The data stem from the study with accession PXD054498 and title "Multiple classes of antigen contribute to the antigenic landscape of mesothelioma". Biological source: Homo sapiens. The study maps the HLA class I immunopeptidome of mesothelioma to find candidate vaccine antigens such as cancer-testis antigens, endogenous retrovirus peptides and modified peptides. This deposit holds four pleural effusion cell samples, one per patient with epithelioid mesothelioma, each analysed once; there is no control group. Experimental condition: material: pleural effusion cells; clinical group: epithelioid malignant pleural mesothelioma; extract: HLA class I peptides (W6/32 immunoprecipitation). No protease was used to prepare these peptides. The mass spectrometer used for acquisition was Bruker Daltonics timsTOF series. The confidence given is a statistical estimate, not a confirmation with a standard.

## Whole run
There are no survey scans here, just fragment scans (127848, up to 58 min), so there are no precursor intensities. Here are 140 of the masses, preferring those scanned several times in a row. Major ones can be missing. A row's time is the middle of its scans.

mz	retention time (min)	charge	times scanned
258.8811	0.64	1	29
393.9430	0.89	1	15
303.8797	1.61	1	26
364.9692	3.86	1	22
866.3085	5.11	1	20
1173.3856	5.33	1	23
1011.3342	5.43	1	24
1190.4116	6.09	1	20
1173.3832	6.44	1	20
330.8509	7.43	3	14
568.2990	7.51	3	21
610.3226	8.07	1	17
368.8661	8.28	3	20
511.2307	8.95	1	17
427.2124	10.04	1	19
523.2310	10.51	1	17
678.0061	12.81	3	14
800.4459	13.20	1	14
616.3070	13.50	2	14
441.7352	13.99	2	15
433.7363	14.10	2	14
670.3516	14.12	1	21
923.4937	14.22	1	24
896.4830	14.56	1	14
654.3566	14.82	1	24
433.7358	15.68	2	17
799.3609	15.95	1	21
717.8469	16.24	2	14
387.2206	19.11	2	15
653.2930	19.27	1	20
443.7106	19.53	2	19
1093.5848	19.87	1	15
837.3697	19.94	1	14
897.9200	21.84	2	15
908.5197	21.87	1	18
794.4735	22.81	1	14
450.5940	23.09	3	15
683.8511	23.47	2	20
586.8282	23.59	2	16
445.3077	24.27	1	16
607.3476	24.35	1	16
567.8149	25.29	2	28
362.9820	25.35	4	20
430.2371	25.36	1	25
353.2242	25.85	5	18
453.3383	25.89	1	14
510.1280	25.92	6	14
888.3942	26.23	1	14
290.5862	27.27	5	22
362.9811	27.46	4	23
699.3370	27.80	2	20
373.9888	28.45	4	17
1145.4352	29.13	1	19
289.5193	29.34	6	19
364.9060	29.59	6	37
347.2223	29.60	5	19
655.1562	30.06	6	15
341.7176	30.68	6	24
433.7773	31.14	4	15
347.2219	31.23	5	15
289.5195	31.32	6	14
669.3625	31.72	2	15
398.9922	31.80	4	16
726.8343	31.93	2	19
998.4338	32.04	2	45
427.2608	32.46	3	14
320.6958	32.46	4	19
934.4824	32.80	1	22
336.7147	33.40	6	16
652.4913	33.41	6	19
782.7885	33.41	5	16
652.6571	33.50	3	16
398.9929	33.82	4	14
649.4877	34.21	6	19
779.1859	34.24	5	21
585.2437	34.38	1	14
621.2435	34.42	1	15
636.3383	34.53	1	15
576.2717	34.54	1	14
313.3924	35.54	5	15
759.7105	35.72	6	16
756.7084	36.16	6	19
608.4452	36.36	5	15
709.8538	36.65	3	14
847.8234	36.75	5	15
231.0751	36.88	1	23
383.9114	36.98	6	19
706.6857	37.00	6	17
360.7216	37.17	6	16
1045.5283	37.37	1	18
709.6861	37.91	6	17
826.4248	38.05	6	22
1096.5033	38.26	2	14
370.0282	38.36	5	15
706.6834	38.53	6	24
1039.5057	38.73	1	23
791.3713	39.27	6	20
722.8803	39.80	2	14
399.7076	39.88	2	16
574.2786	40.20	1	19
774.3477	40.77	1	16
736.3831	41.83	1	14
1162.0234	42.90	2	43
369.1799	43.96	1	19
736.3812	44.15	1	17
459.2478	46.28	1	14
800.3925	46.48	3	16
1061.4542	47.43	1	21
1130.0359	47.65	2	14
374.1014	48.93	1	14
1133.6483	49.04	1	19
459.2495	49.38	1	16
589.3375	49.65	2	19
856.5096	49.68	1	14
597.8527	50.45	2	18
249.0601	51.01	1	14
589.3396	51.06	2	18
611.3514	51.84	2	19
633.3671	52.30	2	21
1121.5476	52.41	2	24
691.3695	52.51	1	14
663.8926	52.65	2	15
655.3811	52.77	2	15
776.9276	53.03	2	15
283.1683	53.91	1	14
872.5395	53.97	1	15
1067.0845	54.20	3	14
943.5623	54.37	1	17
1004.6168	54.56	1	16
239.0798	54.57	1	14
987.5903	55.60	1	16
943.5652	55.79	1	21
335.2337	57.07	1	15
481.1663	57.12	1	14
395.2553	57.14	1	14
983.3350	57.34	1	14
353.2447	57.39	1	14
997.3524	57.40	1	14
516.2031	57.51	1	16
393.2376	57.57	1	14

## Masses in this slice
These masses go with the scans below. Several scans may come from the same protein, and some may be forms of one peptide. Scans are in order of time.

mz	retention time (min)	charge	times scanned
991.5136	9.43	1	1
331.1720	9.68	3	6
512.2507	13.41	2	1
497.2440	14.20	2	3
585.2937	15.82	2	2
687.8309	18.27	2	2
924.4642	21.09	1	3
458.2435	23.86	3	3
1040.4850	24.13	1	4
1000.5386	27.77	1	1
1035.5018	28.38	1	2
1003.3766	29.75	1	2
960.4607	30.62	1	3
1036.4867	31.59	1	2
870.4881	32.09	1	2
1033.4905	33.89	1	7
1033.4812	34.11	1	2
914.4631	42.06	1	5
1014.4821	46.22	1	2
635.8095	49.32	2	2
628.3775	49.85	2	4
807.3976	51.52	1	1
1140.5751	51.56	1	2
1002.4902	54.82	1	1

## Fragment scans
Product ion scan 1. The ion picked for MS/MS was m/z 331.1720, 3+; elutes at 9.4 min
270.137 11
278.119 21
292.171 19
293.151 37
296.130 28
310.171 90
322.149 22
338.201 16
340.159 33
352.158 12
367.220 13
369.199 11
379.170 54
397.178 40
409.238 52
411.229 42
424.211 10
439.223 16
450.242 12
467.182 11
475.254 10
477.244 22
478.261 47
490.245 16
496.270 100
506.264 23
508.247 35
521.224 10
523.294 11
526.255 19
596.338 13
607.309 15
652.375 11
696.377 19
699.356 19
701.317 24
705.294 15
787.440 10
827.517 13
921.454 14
What each peak is:
- 310.171: y2
- 409.238: y3
- 496.270: y4
- 696.377: y6
- 296.130: b3
- 397.178: b4
- 293.151: y2-NH3
- 478.261: y4-H2O
- 278.119: b3-H2O
- 379.170: b4-H2O
- 322.149: internal-THT-H2O
- 340.159: internal-THT
- 439.223: internal-THTV
Proposed peptide: GTHTVSVKY
Estimated confidence: 90%
Other possibilities: none close

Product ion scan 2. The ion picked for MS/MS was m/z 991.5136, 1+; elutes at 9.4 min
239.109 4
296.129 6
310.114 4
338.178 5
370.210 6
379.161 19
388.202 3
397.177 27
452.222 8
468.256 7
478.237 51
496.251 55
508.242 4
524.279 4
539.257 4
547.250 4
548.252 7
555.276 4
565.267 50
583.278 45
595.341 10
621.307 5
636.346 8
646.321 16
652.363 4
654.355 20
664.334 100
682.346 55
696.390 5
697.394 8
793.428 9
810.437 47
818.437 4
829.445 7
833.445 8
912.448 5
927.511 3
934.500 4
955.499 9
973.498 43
Same neutral mass as scan 1, in a different charge state and at about the same time. Shared peaks include that scan's b3, b4 and y6.
What each peak is:
- 595.341: y5
- 696.390: y6
- 833.445: y7
- 934.500: y8
- 296.129: b3
- 397.177: b4
- 496.251: b5
- 583.278: b6
- 682.346: b7
- 810.437: b8
- 379.161: b4-H2O
- 478.237: b5-H2O
- 565.267: b6-H2O
- 664.334: b7-H2O
- 793.428: b8-NH3
- 468.256: a5
- 555.276: a6
- 654.355: a7
- 973.498: prec-H2O
- 239.109: internal-TH
- 338.178: internal-HTV
Proposed peptide: GTHTVSVKY
Estimated confidence: 99%
Other possibilities: none close

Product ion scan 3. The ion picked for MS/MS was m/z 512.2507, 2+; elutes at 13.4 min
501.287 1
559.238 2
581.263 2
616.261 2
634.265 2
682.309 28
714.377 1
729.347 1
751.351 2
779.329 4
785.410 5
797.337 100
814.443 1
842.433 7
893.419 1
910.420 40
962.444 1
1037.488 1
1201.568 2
What each peak is:
- 581.263: y5
- 682.309: y6
- 797.337: y7
- 910.420: y8
- 714.377: b6
- 785.410: b7
- 842.433: b8
- 779.329: y7-H2O
- 814.443: a8
Proposed peptide: IIDTRDAGY
Estimated confidence: 99%
Other possibilities: none close

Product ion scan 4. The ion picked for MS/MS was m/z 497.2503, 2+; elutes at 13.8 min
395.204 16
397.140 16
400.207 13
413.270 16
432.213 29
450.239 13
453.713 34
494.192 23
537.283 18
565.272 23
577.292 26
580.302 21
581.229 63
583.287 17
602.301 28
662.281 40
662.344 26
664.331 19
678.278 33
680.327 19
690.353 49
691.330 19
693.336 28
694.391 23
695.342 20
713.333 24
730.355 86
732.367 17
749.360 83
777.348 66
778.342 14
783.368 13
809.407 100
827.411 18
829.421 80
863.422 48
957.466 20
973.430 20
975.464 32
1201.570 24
What each peak is:
- 413.270: y4
- 694.391: y7
- 809.407: y8
- 581.229: b6
- 678.278: b7
- 777.348: b8
- 749.360: a8
- 397.140: internal-DGSH
- 494.192: internal-PDGSH
- 778.342: b8 M+1
Proposed peptide: SPDGSHPVVV
Estimated confidence: 95%
Other possibilities: none close
Another precursor seems to contribute: YVSRPSHF [z=2] - b6 690.353, y6 730.355, b7 827.411, y7 829.421

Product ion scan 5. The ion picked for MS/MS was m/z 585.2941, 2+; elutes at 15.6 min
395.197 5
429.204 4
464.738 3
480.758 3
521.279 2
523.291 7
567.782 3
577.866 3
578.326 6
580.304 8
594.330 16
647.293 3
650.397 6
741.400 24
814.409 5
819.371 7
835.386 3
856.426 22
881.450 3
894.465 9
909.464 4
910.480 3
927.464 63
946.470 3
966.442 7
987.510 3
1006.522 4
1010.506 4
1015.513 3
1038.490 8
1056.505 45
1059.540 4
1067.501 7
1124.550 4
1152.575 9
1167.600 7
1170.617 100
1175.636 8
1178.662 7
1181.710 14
What each peak is:
- 395.197: y3
- 523.291: y4
- 594.330: y5
- 741.400: y6
- 856.426: y7
- 927.464: y8
- 1056.505: y9
- 429.204: b4
- 647.293: b6
- 909.464: y8-H2O
- 1038.490: y9-H2O
- 910.480: y8-H2O M+1
Proposed peptide: LEADFAKRGY
Estimated confidence: 99%
Other possibilities: none close

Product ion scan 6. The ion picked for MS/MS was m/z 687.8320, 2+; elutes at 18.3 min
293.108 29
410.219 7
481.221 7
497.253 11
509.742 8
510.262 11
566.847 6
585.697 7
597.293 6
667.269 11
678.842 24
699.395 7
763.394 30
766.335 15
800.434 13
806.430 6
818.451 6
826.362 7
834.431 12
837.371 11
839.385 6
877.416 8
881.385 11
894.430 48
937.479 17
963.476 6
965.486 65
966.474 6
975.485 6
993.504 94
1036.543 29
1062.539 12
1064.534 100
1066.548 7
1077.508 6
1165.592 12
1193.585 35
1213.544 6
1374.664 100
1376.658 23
What each peak is:
- 481.221: y4
- 763.394: b6
- 894.430: b7
- 993.504: b8
- 497.253: b8^2
- 1064.534: b9
- 1193.585: b10
- 597.293: b10^2
- 293.108: y2-H2O
- 877.416: b7-NH3
- 975.485: b8-H2O
- 1036.543: a9
- 1165.592: a10
- 1374.664: prec
Proposed peptide: KVKDEYMVAEY
Estimated confidence: 99%
Other possibilities: none close

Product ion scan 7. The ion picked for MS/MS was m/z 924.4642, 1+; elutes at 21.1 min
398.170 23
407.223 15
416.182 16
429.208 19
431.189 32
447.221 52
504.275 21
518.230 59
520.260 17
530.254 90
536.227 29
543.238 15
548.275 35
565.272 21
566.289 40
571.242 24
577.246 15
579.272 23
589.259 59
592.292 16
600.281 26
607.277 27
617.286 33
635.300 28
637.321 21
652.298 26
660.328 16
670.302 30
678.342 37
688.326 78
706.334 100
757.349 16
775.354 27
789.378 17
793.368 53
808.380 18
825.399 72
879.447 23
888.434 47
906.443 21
What each peak is:
- 565.272: y6
- 825.399: y8
- 447.221: b4
- 548.275: b5
- 635.300: b6
- 706.334: b7
- 793.368: b8
- 429.208: b4-H2O
- 530.254: b5-H2O
- 617.286: b6-H2O
- 688.326: b7-H2O
- 775.354: b8-H2O
- 678.342: a7
- 906.443: prec-H2O
- 536.227: internal-PYSTS
- 607.277: internal-PYSTSA
Proposed peptide: VPYSTSASL
Estimated confidence: 99%
Other possibilities: none close

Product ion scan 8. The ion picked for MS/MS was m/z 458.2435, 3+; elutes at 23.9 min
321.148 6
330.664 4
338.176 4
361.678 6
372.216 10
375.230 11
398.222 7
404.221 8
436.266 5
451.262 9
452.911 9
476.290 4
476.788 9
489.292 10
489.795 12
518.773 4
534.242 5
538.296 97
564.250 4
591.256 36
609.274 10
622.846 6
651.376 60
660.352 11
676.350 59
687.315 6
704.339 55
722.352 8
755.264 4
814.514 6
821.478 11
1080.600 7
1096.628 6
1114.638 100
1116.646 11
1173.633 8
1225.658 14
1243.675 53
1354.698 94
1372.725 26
What each peak is:
- 338.176: y2
- 451.262: y3
- 538.296: y4
- 651.376: y5
- 821.478: y7
- 489.292: y8^2
- 1114.638: y9
- 372.216: y9^3
- 1243.675: y10
- 609.274: b5
- 722.352: b6
- 361.678: b6^2
- 321.148: y2-NH3
- 1096.628: y9-H2O
- 1225.658: y10-H2O
- 534.242: b4-H2O
- 591.256: b5-H2O
- 704.339: b6-H2O
- 1173.633: b10-H2O
- 1372.725: prec
- 489.795: y8^2 M+1
Proposed peptide: EEHRGLLSIRY
Estimated confidence: 99%
Other possibilities: none close

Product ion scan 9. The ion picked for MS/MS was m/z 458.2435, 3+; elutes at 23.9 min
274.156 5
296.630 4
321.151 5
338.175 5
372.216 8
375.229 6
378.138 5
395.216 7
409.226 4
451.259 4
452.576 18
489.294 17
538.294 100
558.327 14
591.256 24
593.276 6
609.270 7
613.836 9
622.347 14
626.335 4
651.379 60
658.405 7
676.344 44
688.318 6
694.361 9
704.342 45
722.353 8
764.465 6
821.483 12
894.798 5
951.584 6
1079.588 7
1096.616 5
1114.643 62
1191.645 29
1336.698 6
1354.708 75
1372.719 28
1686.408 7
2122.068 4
The same precursor as scan 8 and at about the same time. Shared peaks include that scan's y2, y3, y4, y5, y7, y8^2, y9 and y9^3.
What each peak is:
- 338.175: y2
- 451.259: y3
- 538.294: y4
- 651.379: y5
- 764.465: y6
- 821.483: y7
- 489.294: y8^2
- 1114.643: y9
- 372.216: y9^3
- 622.347: y10^2
- 609.270: b5
- 722.353: b6
- 1191.645: b10
- 321.151: y2-NH3
- 1096.616: y9-H2O
- 613.836: y10-NH3^2
- 378.138: b3-H2O
- 591.256: b5-H2O
- 296.630: b5-NH3^2
- 704.342: b6-H2O
- 694.361: a6
- 452.576: prec-NH3^3
- 1372.719: prec
Proposed peptide: EEHRGLLSIRY
Estimated confidence: 99%
Other possibilities: none close

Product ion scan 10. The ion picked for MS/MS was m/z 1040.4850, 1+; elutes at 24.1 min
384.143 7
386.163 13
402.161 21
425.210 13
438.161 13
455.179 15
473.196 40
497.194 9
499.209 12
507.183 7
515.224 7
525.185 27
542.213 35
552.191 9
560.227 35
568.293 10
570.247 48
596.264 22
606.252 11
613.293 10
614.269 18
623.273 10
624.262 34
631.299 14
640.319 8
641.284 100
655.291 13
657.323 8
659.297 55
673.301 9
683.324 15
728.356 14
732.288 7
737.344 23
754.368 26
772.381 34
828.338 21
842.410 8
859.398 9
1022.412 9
What each peak is:
- 568.293: y5
- 402.161: b4
- 473.196: b5
- 560.227: b6
- 659.297: b7
- 772.381: b8
- 859.398: b9
- 455.179: b5-H2O
- 542.213: b6-H2O
- 641.284: b7-H2O
- 754.368: b8-H2O
- 631.299: a7
- 386.163: internal-ENAA
Proposed peptide: SENAASVISY
Estimated confidence: 99%
Other possibilities: none close

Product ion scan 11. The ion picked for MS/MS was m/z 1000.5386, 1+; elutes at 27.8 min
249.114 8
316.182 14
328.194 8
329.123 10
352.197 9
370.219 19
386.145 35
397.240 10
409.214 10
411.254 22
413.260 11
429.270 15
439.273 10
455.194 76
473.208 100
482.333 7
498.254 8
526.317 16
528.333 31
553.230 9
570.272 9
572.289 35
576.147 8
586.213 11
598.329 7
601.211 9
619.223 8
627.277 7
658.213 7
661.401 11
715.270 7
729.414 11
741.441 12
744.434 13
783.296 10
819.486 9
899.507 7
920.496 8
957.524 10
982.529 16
What each peak is:
- 473.208: y4
- 572.289: y5
- 899.507: y8
- 316.182: b3
- 429.270: b4
- 528.333: b5
- 819.486: b8
- 411.254: b4-H2O
- 744.434: b7-H2O
- 982.529: prec-H2O
Proposed peptide: TLTIVPHGY
Estimated confidence: 99%
Other possibilities: none close

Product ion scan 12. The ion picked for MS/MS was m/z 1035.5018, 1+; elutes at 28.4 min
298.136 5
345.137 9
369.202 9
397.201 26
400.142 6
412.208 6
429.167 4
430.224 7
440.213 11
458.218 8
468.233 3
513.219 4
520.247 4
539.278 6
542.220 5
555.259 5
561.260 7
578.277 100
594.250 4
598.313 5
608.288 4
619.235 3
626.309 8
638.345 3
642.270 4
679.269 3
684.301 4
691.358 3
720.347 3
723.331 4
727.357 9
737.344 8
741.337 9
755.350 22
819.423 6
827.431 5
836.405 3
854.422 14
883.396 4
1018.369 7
What each peak is:
- 578.277: y5
- 691.358: y6
- 819.423: y8
- 345.137: b4
- 458.218: b5
- 626.309: b7
- 755.350: b8
- 854.422: b9
- 440.213: b5-H2O
- 608.288: b7-H2O
- 737.344: b8-H2O
- 836.405: b9-H2O
- 430.224: a5
- 598.313: a7
- 727.357: a8
- 298.136: internal-PAE
- 397.201: internal-PAEV
Proposed peptide: SEAGLPAEVY
Estimated confidence: 99%
Other possibilities: none close

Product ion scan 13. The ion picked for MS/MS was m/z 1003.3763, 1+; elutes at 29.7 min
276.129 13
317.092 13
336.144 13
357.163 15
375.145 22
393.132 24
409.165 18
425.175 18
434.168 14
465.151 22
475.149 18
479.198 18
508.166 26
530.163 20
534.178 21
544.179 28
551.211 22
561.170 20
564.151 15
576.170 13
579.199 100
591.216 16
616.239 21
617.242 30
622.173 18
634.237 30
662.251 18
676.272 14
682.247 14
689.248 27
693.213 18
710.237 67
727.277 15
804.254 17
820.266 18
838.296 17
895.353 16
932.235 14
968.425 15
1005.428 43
What each peak is:
- 425.175: y3
- 393.132: b3
- 508.166: b4
- 579.199: b5
- 710.237: b6
- 838.296: b7
- 276.129: y2-H2O
- 479.198: y4-NH3
- 693.213: b6-NH3
- 820.266: b7-H2O
- 551.211: a5
- 682.247: a6
- 465.151: internal-YDDA
Proposed peptide: NYDDAMQF
Estimated confidence: 99%
Other possibilities: none close

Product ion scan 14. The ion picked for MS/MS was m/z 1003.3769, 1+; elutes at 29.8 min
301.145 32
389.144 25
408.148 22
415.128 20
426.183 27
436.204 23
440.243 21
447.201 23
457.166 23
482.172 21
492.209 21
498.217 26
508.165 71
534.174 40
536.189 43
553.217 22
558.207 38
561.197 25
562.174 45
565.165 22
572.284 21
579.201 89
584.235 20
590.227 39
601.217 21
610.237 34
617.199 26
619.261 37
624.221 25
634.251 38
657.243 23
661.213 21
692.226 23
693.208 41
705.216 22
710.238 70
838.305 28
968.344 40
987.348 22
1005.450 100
Same precursor as scan 13 and at about the same time. The peaks in common include that scan's b4, b5, b6 and b7.
What each peak is:
- 508.165: b4
- 579.201: b5
- 710.238: b6
- 838.305: b7
- 561.197: b5-H2O
- 562.174: b5-NH3
- 692.226: b6-H2O
- 693.208: b6-NH3
Proposed peptide: NYDDAMQF
Estimated confidence: 99%
Other possibilities: none close

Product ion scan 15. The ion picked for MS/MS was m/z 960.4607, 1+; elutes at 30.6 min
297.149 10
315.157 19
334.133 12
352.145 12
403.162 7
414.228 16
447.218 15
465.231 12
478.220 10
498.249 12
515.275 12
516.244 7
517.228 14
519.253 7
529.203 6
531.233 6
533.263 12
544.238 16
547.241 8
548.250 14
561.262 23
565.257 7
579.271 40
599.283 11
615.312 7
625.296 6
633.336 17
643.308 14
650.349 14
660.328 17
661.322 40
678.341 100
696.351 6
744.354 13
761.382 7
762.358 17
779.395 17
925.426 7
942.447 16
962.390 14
What each peak is:
- 696.351: y6
- 352.145: b3
- 465.231: b4
- 579.271: b5
- 678.341: b6
- 779.395: b7
- 478.220: y4-H2O
- 447.218: b4-H2O
- 561.262: b5-H2O
- 660.328: b6-H2O
- 661.322: b6-NH3
- 761.382: b7-H2O
- 762.358: b7-NH3
- 650.349: a6
- 942.447: prec-H2O
- 414.228: internal-SLNV
Proposed peptide: TYSLNVTY
Estimated confidence: 99%
Other possibilities: none close

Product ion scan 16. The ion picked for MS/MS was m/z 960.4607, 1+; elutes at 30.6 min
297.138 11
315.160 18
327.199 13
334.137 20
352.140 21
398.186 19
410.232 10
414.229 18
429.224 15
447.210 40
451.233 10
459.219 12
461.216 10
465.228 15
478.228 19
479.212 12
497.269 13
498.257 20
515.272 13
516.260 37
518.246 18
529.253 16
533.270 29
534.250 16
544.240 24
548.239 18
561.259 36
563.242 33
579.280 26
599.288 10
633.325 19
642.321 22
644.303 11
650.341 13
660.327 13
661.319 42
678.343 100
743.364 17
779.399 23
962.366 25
The same precursor as scan 15 and at about the same time. Shared peaks include that scan's b3, b4, b5, b6 and b7.
What each peak is:
- 352.140: b3
- 465.228: b4
- 579.280: b5
- 678.343: b6
- 779.399: b7
- 478.228: y4-H2O
- 479.212: y4-NH3
- 447.210: b4-H2O
- 561.259: b5-H2O
- 660.327: b6-H2O
- 661.319: b6-NH3
- 650.341: a6
- 315.160: internal-SLN
- 327.199: internal-LNV
- 414.229: internal-SLNV
Proposed peptide: TYSLNVTY
Estimated confidence: 99%
Other possibilities: none close

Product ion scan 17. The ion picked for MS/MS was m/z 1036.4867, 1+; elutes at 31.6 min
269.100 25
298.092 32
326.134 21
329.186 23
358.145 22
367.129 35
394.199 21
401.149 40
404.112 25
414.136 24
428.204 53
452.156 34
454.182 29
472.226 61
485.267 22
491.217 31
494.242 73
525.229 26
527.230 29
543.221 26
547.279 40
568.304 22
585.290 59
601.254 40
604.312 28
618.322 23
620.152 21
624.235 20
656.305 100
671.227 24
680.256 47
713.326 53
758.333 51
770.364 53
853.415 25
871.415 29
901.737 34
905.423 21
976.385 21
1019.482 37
What each peak is:
- 494.242: y5
- 401.149: b4
- 543.221: b6
- 656.305: b7
- 713.326: b8
- 770.364: b9
- 871.415: b10
- 547.279: y6-H2O
- 618.322: y7-H2O
- 454.182: b5-H2O
- 525.229: b6-H2O
- 853.415: b10-H2O
- 1019.482: prec-NH3
Proposed peptide: EEAAAALGGTF
Estimated confidence: 99%
Other possibilities: none close

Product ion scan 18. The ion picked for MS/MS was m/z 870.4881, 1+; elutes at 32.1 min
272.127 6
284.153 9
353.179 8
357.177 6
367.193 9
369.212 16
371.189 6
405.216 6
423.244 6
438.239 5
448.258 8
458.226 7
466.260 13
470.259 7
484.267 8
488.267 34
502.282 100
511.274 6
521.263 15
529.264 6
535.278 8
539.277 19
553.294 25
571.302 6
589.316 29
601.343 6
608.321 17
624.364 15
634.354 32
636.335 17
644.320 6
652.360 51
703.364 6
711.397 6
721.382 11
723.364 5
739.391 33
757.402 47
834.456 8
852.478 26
What each peak is:
- 502.282: y5
- 589.316: y6
- 757.402: y8
- 369.212: b4
- 466.260: b5
- 553.294: b6
- 652.360: b7
- 739.391: b8
- 484.267: y5-H2O
- 571.302: y6-H2O
- 535.278: b6-H2O
- 634.354: b7-H2O
- 721.382: b8-H2O
- 624.364: a7
- 711.397: a8
- 852.478: prec-H2O
- 284.153: internal-PSV
- 353.179: internal-PASP
- 371.189: internal-SPSV
- 539.277: internal-PASPSV
Proposed peptide: LPASPSVSL
Estimated confidence: 99%
Other possibilities: none close

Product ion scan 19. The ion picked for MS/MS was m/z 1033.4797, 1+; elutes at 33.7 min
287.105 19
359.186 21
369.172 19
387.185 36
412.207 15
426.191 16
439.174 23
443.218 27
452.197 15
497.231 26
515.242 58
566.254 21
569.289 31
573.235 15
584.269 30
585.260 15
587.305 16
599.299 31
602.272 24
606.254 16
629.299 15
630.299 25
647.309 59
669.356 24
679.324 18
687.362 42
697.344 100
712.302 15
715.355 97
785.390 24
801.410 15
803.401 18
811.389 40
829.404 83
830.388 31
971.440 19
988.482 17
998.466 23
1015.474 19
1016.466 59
What each peak is:
- 647.309: y5
- 803.401: y7
- 387.185: b4
- 515.242: b5
- 602.272: b6
- 715.355: b7
- 829.404: b8
- 629.299: y5-H2O
- 785.390: y7-H2O
- 369.172: b4-H2O
- 497.231: b5-H2O
- 584.269: b6-H2O
- 697.344: b7-H2O
- 811.389: b8-H2O
- 359.186: a4
- 687.362: a7
- 801.410: a8
- 1015.474: prec-H2O
- 1016.466: prec-NH3
- 443.218: internal-QSLN
Proposed peptide: TEGVQSLNW
Estimated confidence: 99%
Other possibilities: none close

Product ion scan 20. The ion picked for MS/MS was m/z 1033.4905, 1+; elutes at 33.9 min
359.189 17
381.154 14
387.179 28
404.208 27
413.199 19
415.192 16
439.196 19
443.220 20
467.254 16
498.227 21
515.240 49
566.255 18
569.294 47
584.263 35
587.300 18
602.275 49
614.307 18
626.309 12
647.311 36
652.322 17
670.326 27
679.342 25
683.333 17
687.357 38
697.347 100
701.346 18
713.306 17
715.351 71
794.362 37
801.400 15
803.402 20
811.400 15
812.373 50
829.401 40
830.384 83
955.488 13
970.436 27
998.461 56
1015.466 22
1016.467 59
Same precursor as scan 19 and at about the same time. The peaks in common include that scan's b4, b5, b6, b7, b8, y5 and y7.
What each peak is:
- 647.311: y5
- 803.402: y7
- 387.179: b4
- 515.240: b5
- 602.275: b6
- 715.351: b7
- 829.401: b8
- 584.263: b6-H2O
- 697.347: b7-H2O
- 811.400: b8-H2O
- 812.373: b8-NH3
- 359.189: a4
- 687.357: a7
- 801.400: a8
- 1015.466: prec-H2O
- 1016.467: prec-NH3
- 443.220: internal-QSLN
Proposed peptide: TEGVQSLNW
Estimated confidence: 99%
Other possibilities: none close

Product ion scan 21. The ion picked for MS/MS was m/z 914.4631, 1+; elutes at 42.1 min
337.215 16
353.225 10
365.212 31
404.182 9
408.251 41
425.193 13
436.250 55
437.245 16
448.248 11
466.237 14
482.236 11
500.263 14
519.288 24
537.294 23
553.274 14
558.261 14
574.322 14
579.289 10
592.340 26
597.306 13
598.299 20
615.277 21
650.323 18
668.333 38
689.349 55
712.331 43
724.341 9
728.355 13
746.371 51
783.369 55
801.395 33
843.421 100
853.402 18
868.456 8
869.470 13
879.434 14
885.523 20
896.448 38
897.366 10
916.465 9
What each peak is:
- 689.349: y6
- 746.371: y7
- 843.421: y8
- 436.250: b5
- 537.294: b6
- 668.333: b7
- 783.369: b8
- 728.355: y7-H2O
- 519.288: b6-H2O
- 650.323: b7-H2O
- 408.251: a5
- 896.448: prec-H2O
- 365.212: internal-PGPI
- 558.261: internal-PITMD
- 597.306: internal-PGPITM
Proposed peptide: APGPITMDL
Estimated confidence: 99%
Other possibilities: none close

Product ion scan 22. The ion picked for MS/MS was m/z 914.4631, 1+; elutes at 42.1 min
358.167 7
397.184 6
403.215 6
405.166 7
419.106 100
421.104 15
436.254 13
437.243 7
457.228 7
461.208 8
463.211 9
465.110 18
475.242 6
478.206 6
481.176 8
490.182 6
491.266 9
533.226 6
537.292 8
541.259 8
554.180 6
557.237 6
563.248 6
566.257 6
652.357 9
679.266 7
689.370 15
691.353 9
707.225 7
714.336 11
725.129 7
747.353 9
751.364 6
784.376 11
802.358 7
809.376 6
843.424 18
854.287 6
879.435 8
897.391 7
The same precursor as scan 21 and at about the same time. The peaks in common include scan 21's b5, b6 and y8.
What each peak is:
- 689.370: y6
- 843.424: y8
- 436.254: b5
- 537.292: b6
- 461.208: y4-H2O
Proposed peptide: APGPITMDL
Estimated confidence: 90%
Other possibilities: none close

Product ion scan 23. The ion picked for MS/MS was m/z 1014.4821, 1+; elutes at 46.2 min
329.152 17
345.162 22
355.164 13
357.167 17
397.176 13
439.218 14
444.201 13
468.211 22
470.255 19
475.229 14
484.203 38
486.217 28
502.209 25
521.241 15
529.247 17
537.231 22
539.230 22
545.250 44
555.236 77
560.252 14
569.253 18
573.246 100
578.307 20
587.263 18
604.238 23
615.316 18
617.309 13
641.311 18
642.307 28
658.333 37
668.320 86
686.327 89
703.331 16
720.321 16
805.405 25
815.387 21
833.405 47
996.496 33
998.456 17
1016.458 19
What each peak is:
- 642.307: y5
- 502.209: b5
- 573.246: b6
- 686.327: b7
- 833.405: b8
- 484.203: b5-H2O
- 555.236: b6-H2O
- 668.320: b7-H2O
- 815.387: b8-H2O
- 545.250: a6
- 658.333: a7
- 805.405: a8
Proposed peptide: SEGVEALFY
Estimated confidence: 90%
Other possibilities: none close

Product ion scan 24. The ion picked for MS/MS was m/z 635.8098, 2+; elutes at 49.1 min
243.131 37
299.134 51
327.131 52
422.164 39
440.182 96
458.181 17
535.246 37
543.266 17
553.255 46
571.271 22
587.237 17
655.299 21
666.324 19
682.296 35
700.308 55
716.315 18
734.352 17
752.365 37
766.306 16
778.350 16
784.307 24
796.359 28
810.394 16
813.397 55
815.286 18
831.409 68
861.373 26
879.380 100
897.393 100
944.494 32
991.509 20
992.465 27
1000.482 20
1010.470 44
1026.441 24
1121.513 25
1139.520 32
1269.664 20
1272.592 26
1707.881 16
What each peak is:
- 734.352: y7
- 831.409: y8
- 944.494: y9
- 327.131: b2
- 796.359: b7
- 897.393: b8
- 1010.470: b9
- 1139.520: b10
- 243.131: y2-H2O
- 813.397: y8-H2O
- 778.350: b7-H2O
- 879.380: b8-H2O
- 992.465: b9-H2O
- 1121.513: b10-H2O
- 299.134: a2
- 458.181: internal-PDGST
- 571.271: internal-PDGSTI
Proposed peptide: YYLPDGSTIEI
Estimated confidence: 99%
Other possibilities: none close

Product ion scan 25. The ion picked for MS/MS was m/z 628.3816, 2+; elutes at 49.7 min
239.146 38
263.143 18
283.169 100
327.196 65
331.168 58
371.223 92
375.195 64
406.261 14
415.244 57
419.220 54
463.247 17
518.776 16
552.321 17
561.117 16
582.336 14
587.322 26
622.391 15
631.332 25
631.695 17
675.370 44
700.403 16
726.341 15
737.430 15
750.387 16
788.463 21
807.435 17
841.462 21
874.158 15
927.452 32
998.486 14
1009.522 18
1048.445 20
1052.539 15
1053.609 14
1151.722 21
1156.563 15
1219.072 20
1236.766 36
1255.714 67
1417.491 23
What each peak is: no assignments
Proposed peptide: not identified

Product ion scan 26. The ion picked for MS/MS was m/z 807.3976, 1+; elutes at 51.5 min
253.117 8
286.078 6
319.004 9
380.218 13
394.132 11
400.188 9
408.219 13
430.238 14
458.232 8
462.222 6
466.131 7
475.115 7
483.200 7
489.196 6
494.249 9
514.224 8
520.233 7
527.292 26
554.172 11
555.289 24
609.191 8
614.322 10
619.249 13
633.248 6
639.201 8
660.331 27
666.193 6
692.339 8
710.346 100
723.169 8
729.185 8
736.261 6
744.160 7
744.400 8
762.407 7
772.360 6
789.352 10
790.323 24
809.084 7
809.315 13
What each peak is:
- 253.117: y2
- 400.188: y3
- 514.224: y5
- 710.346: y7
- 408.219: b5
- 555.289: b6
- 692.339: y7-H2O
- 527.292: a6
- 458.232: internal-PVGGF
Proposed peptide: PPVGGFSF
Estimated confidence: 99%
Other possibilities: none close

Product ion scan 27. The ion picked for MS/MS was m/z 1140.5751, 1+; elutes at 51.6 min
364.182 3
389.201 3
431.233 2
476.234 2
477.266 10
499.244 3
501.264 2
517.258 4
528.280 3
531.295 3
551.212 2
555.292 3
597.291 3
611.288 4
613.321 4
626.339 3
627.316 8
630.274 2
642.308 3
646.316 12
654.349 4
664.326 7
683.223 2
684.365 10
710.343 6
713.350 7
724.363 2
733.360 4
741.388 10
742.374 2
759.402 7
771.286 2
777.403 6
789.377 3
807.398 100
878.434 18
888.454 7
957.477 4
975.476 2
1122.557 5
Against scan 26, the neutral mass is about 333.18 Da heavier. The peaks in common include scan 26's y7. Shifted by that mass: scan 26's b5 to 741.388 (b8 here), b6 to 888.454 (b9 here).
What each peak is:
- 710.343: y7
- 807.398: y8
- 878.434: y9
- 431.233: b4
- 528.280: b5
- 684.365: b7
- 741.388: b8
- 888.454: b9
- 975.476: b10
- 789.377: y8-H2O
- 957.477: b10-H2O
- 1122.557: prec-H2O
- 555.292: internal-PPVGGF
Proposed peptide: VYAPPVGGFSF
Estimated confidence: 99%
Other possibilities: none close

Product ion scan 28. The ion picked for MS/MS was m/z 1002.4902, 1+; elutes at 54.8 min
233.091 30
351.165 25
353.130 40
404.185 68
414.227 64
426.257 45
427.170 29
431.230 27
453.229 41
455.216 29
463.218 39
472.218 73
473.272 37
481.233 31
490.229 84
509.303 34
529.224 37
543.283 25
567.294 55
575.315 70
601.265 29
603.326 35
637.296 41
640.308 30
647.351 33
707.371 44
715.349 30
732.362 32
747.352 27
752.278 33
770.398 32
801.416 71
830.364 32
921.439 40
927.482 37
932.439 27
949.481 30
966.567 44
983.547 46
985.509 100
What each peak is:
- 770.398: y7
- 233.091: b2
- 490.229: b5
- 603.326: b6
- 472.218: b5-H2O
- 732.362: b7-H2O
- 575.315: a6
- 985.509: prec-NH3
Proposed peptide: TMIGSIFSF
Estimated confidence: 90%
Other possibilities: none close

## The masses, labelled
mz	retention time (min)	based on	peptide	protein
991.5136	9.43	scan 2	GTHTVSVKY	FLNA
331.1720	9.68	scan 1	GTHTVSVKY	FLNA
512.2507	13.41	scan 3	IIDTRDAGY	FLNA
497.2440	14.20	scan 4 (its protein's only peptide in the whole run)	SPDGSHPVVV	KLF4 (rests on one peptide)
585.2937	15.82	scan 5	LEADFAKRGY	PSMB7
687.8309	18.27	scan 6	KVKDEYMVAEY	ZNF148
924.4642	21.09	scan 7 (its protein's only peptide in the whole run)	VPYSTSASL	BCAT1 (rests on one peptide)
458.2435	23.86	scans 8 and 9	EEHRGLLSIRY	ACTR1A
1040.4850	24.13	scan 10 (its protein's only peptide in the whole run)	SENAASVISY	ZBTB38 (rests on one peptide)
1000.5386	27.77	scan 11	TLTIVPHGY	VPS13C
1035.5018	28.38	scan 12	SEAGLPAEVY	FLNA
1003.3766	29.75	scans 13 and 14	NYDDAMQF	ZNF148 (or a close relative)
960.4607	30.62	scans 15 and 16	TYSLNVTY	FLNA
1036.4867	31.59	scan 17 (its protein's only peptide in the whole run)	EEAAAALGGTF	ANKRD13C (rests on one peptide)
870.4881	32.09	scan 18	LPASPSVSL	ENC1
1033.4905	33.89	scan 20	TEGVQSLNW	SUPT16H
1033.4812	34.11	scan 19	TEGVQSLNW	SUPT16H
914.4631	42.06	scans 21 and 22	APGPITMDL	ARHGDIB
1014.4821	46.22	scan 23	SEGVEALFY	VPS13C
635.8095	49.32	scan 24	YYLPDGSTIEI	ACTR1A
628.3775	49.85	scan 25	unlabelled	-
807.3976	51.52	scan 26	PPVGGFSF	PSMB7
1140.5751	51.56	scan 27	VYAPPVGGFSF	PSMB7
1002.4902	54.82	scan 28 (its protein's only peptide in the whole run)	TMIGSIFSF	PEX1 (rests on one peptide)

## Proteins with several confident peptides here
- Scans 1, 2, 3, 12, 15 and 16: 4 peptides of Filamin-A (FLNA, P21333). These scans cover residues 1199-1208, 1421-1428, 2069-2077 and 2208-2216 of its 2647 residues.
- Scans 5, 26 and 27: 3 peptides of Proteasome subunit beta type-7 (PSMB7, Q99436). These scans cover residues 6-16 and 25-34 of its 277 residues.
- Scans 6, 13 and 14: 2 peptides of Zinc finger protein 148 (ZNF148, Q9UQR1). These scans cover residues 354-364 and 463-470 of its 794 residues. 1 of the peptides could also come from a close relative.
- Scans 8, 9 and 24: 2 peptides of Alpha-centractin (ACTR1A, P61163). These scans cover residues 63-73 and 241-251 of its 376 residues.
- Scans 11 and 23: 2 peptides of Intermembrane lipid transfer protein VPS13C (VPS13C, Q709C8). These scans cover residues 2489-2497 and 3434-3442 of its 3753 residues.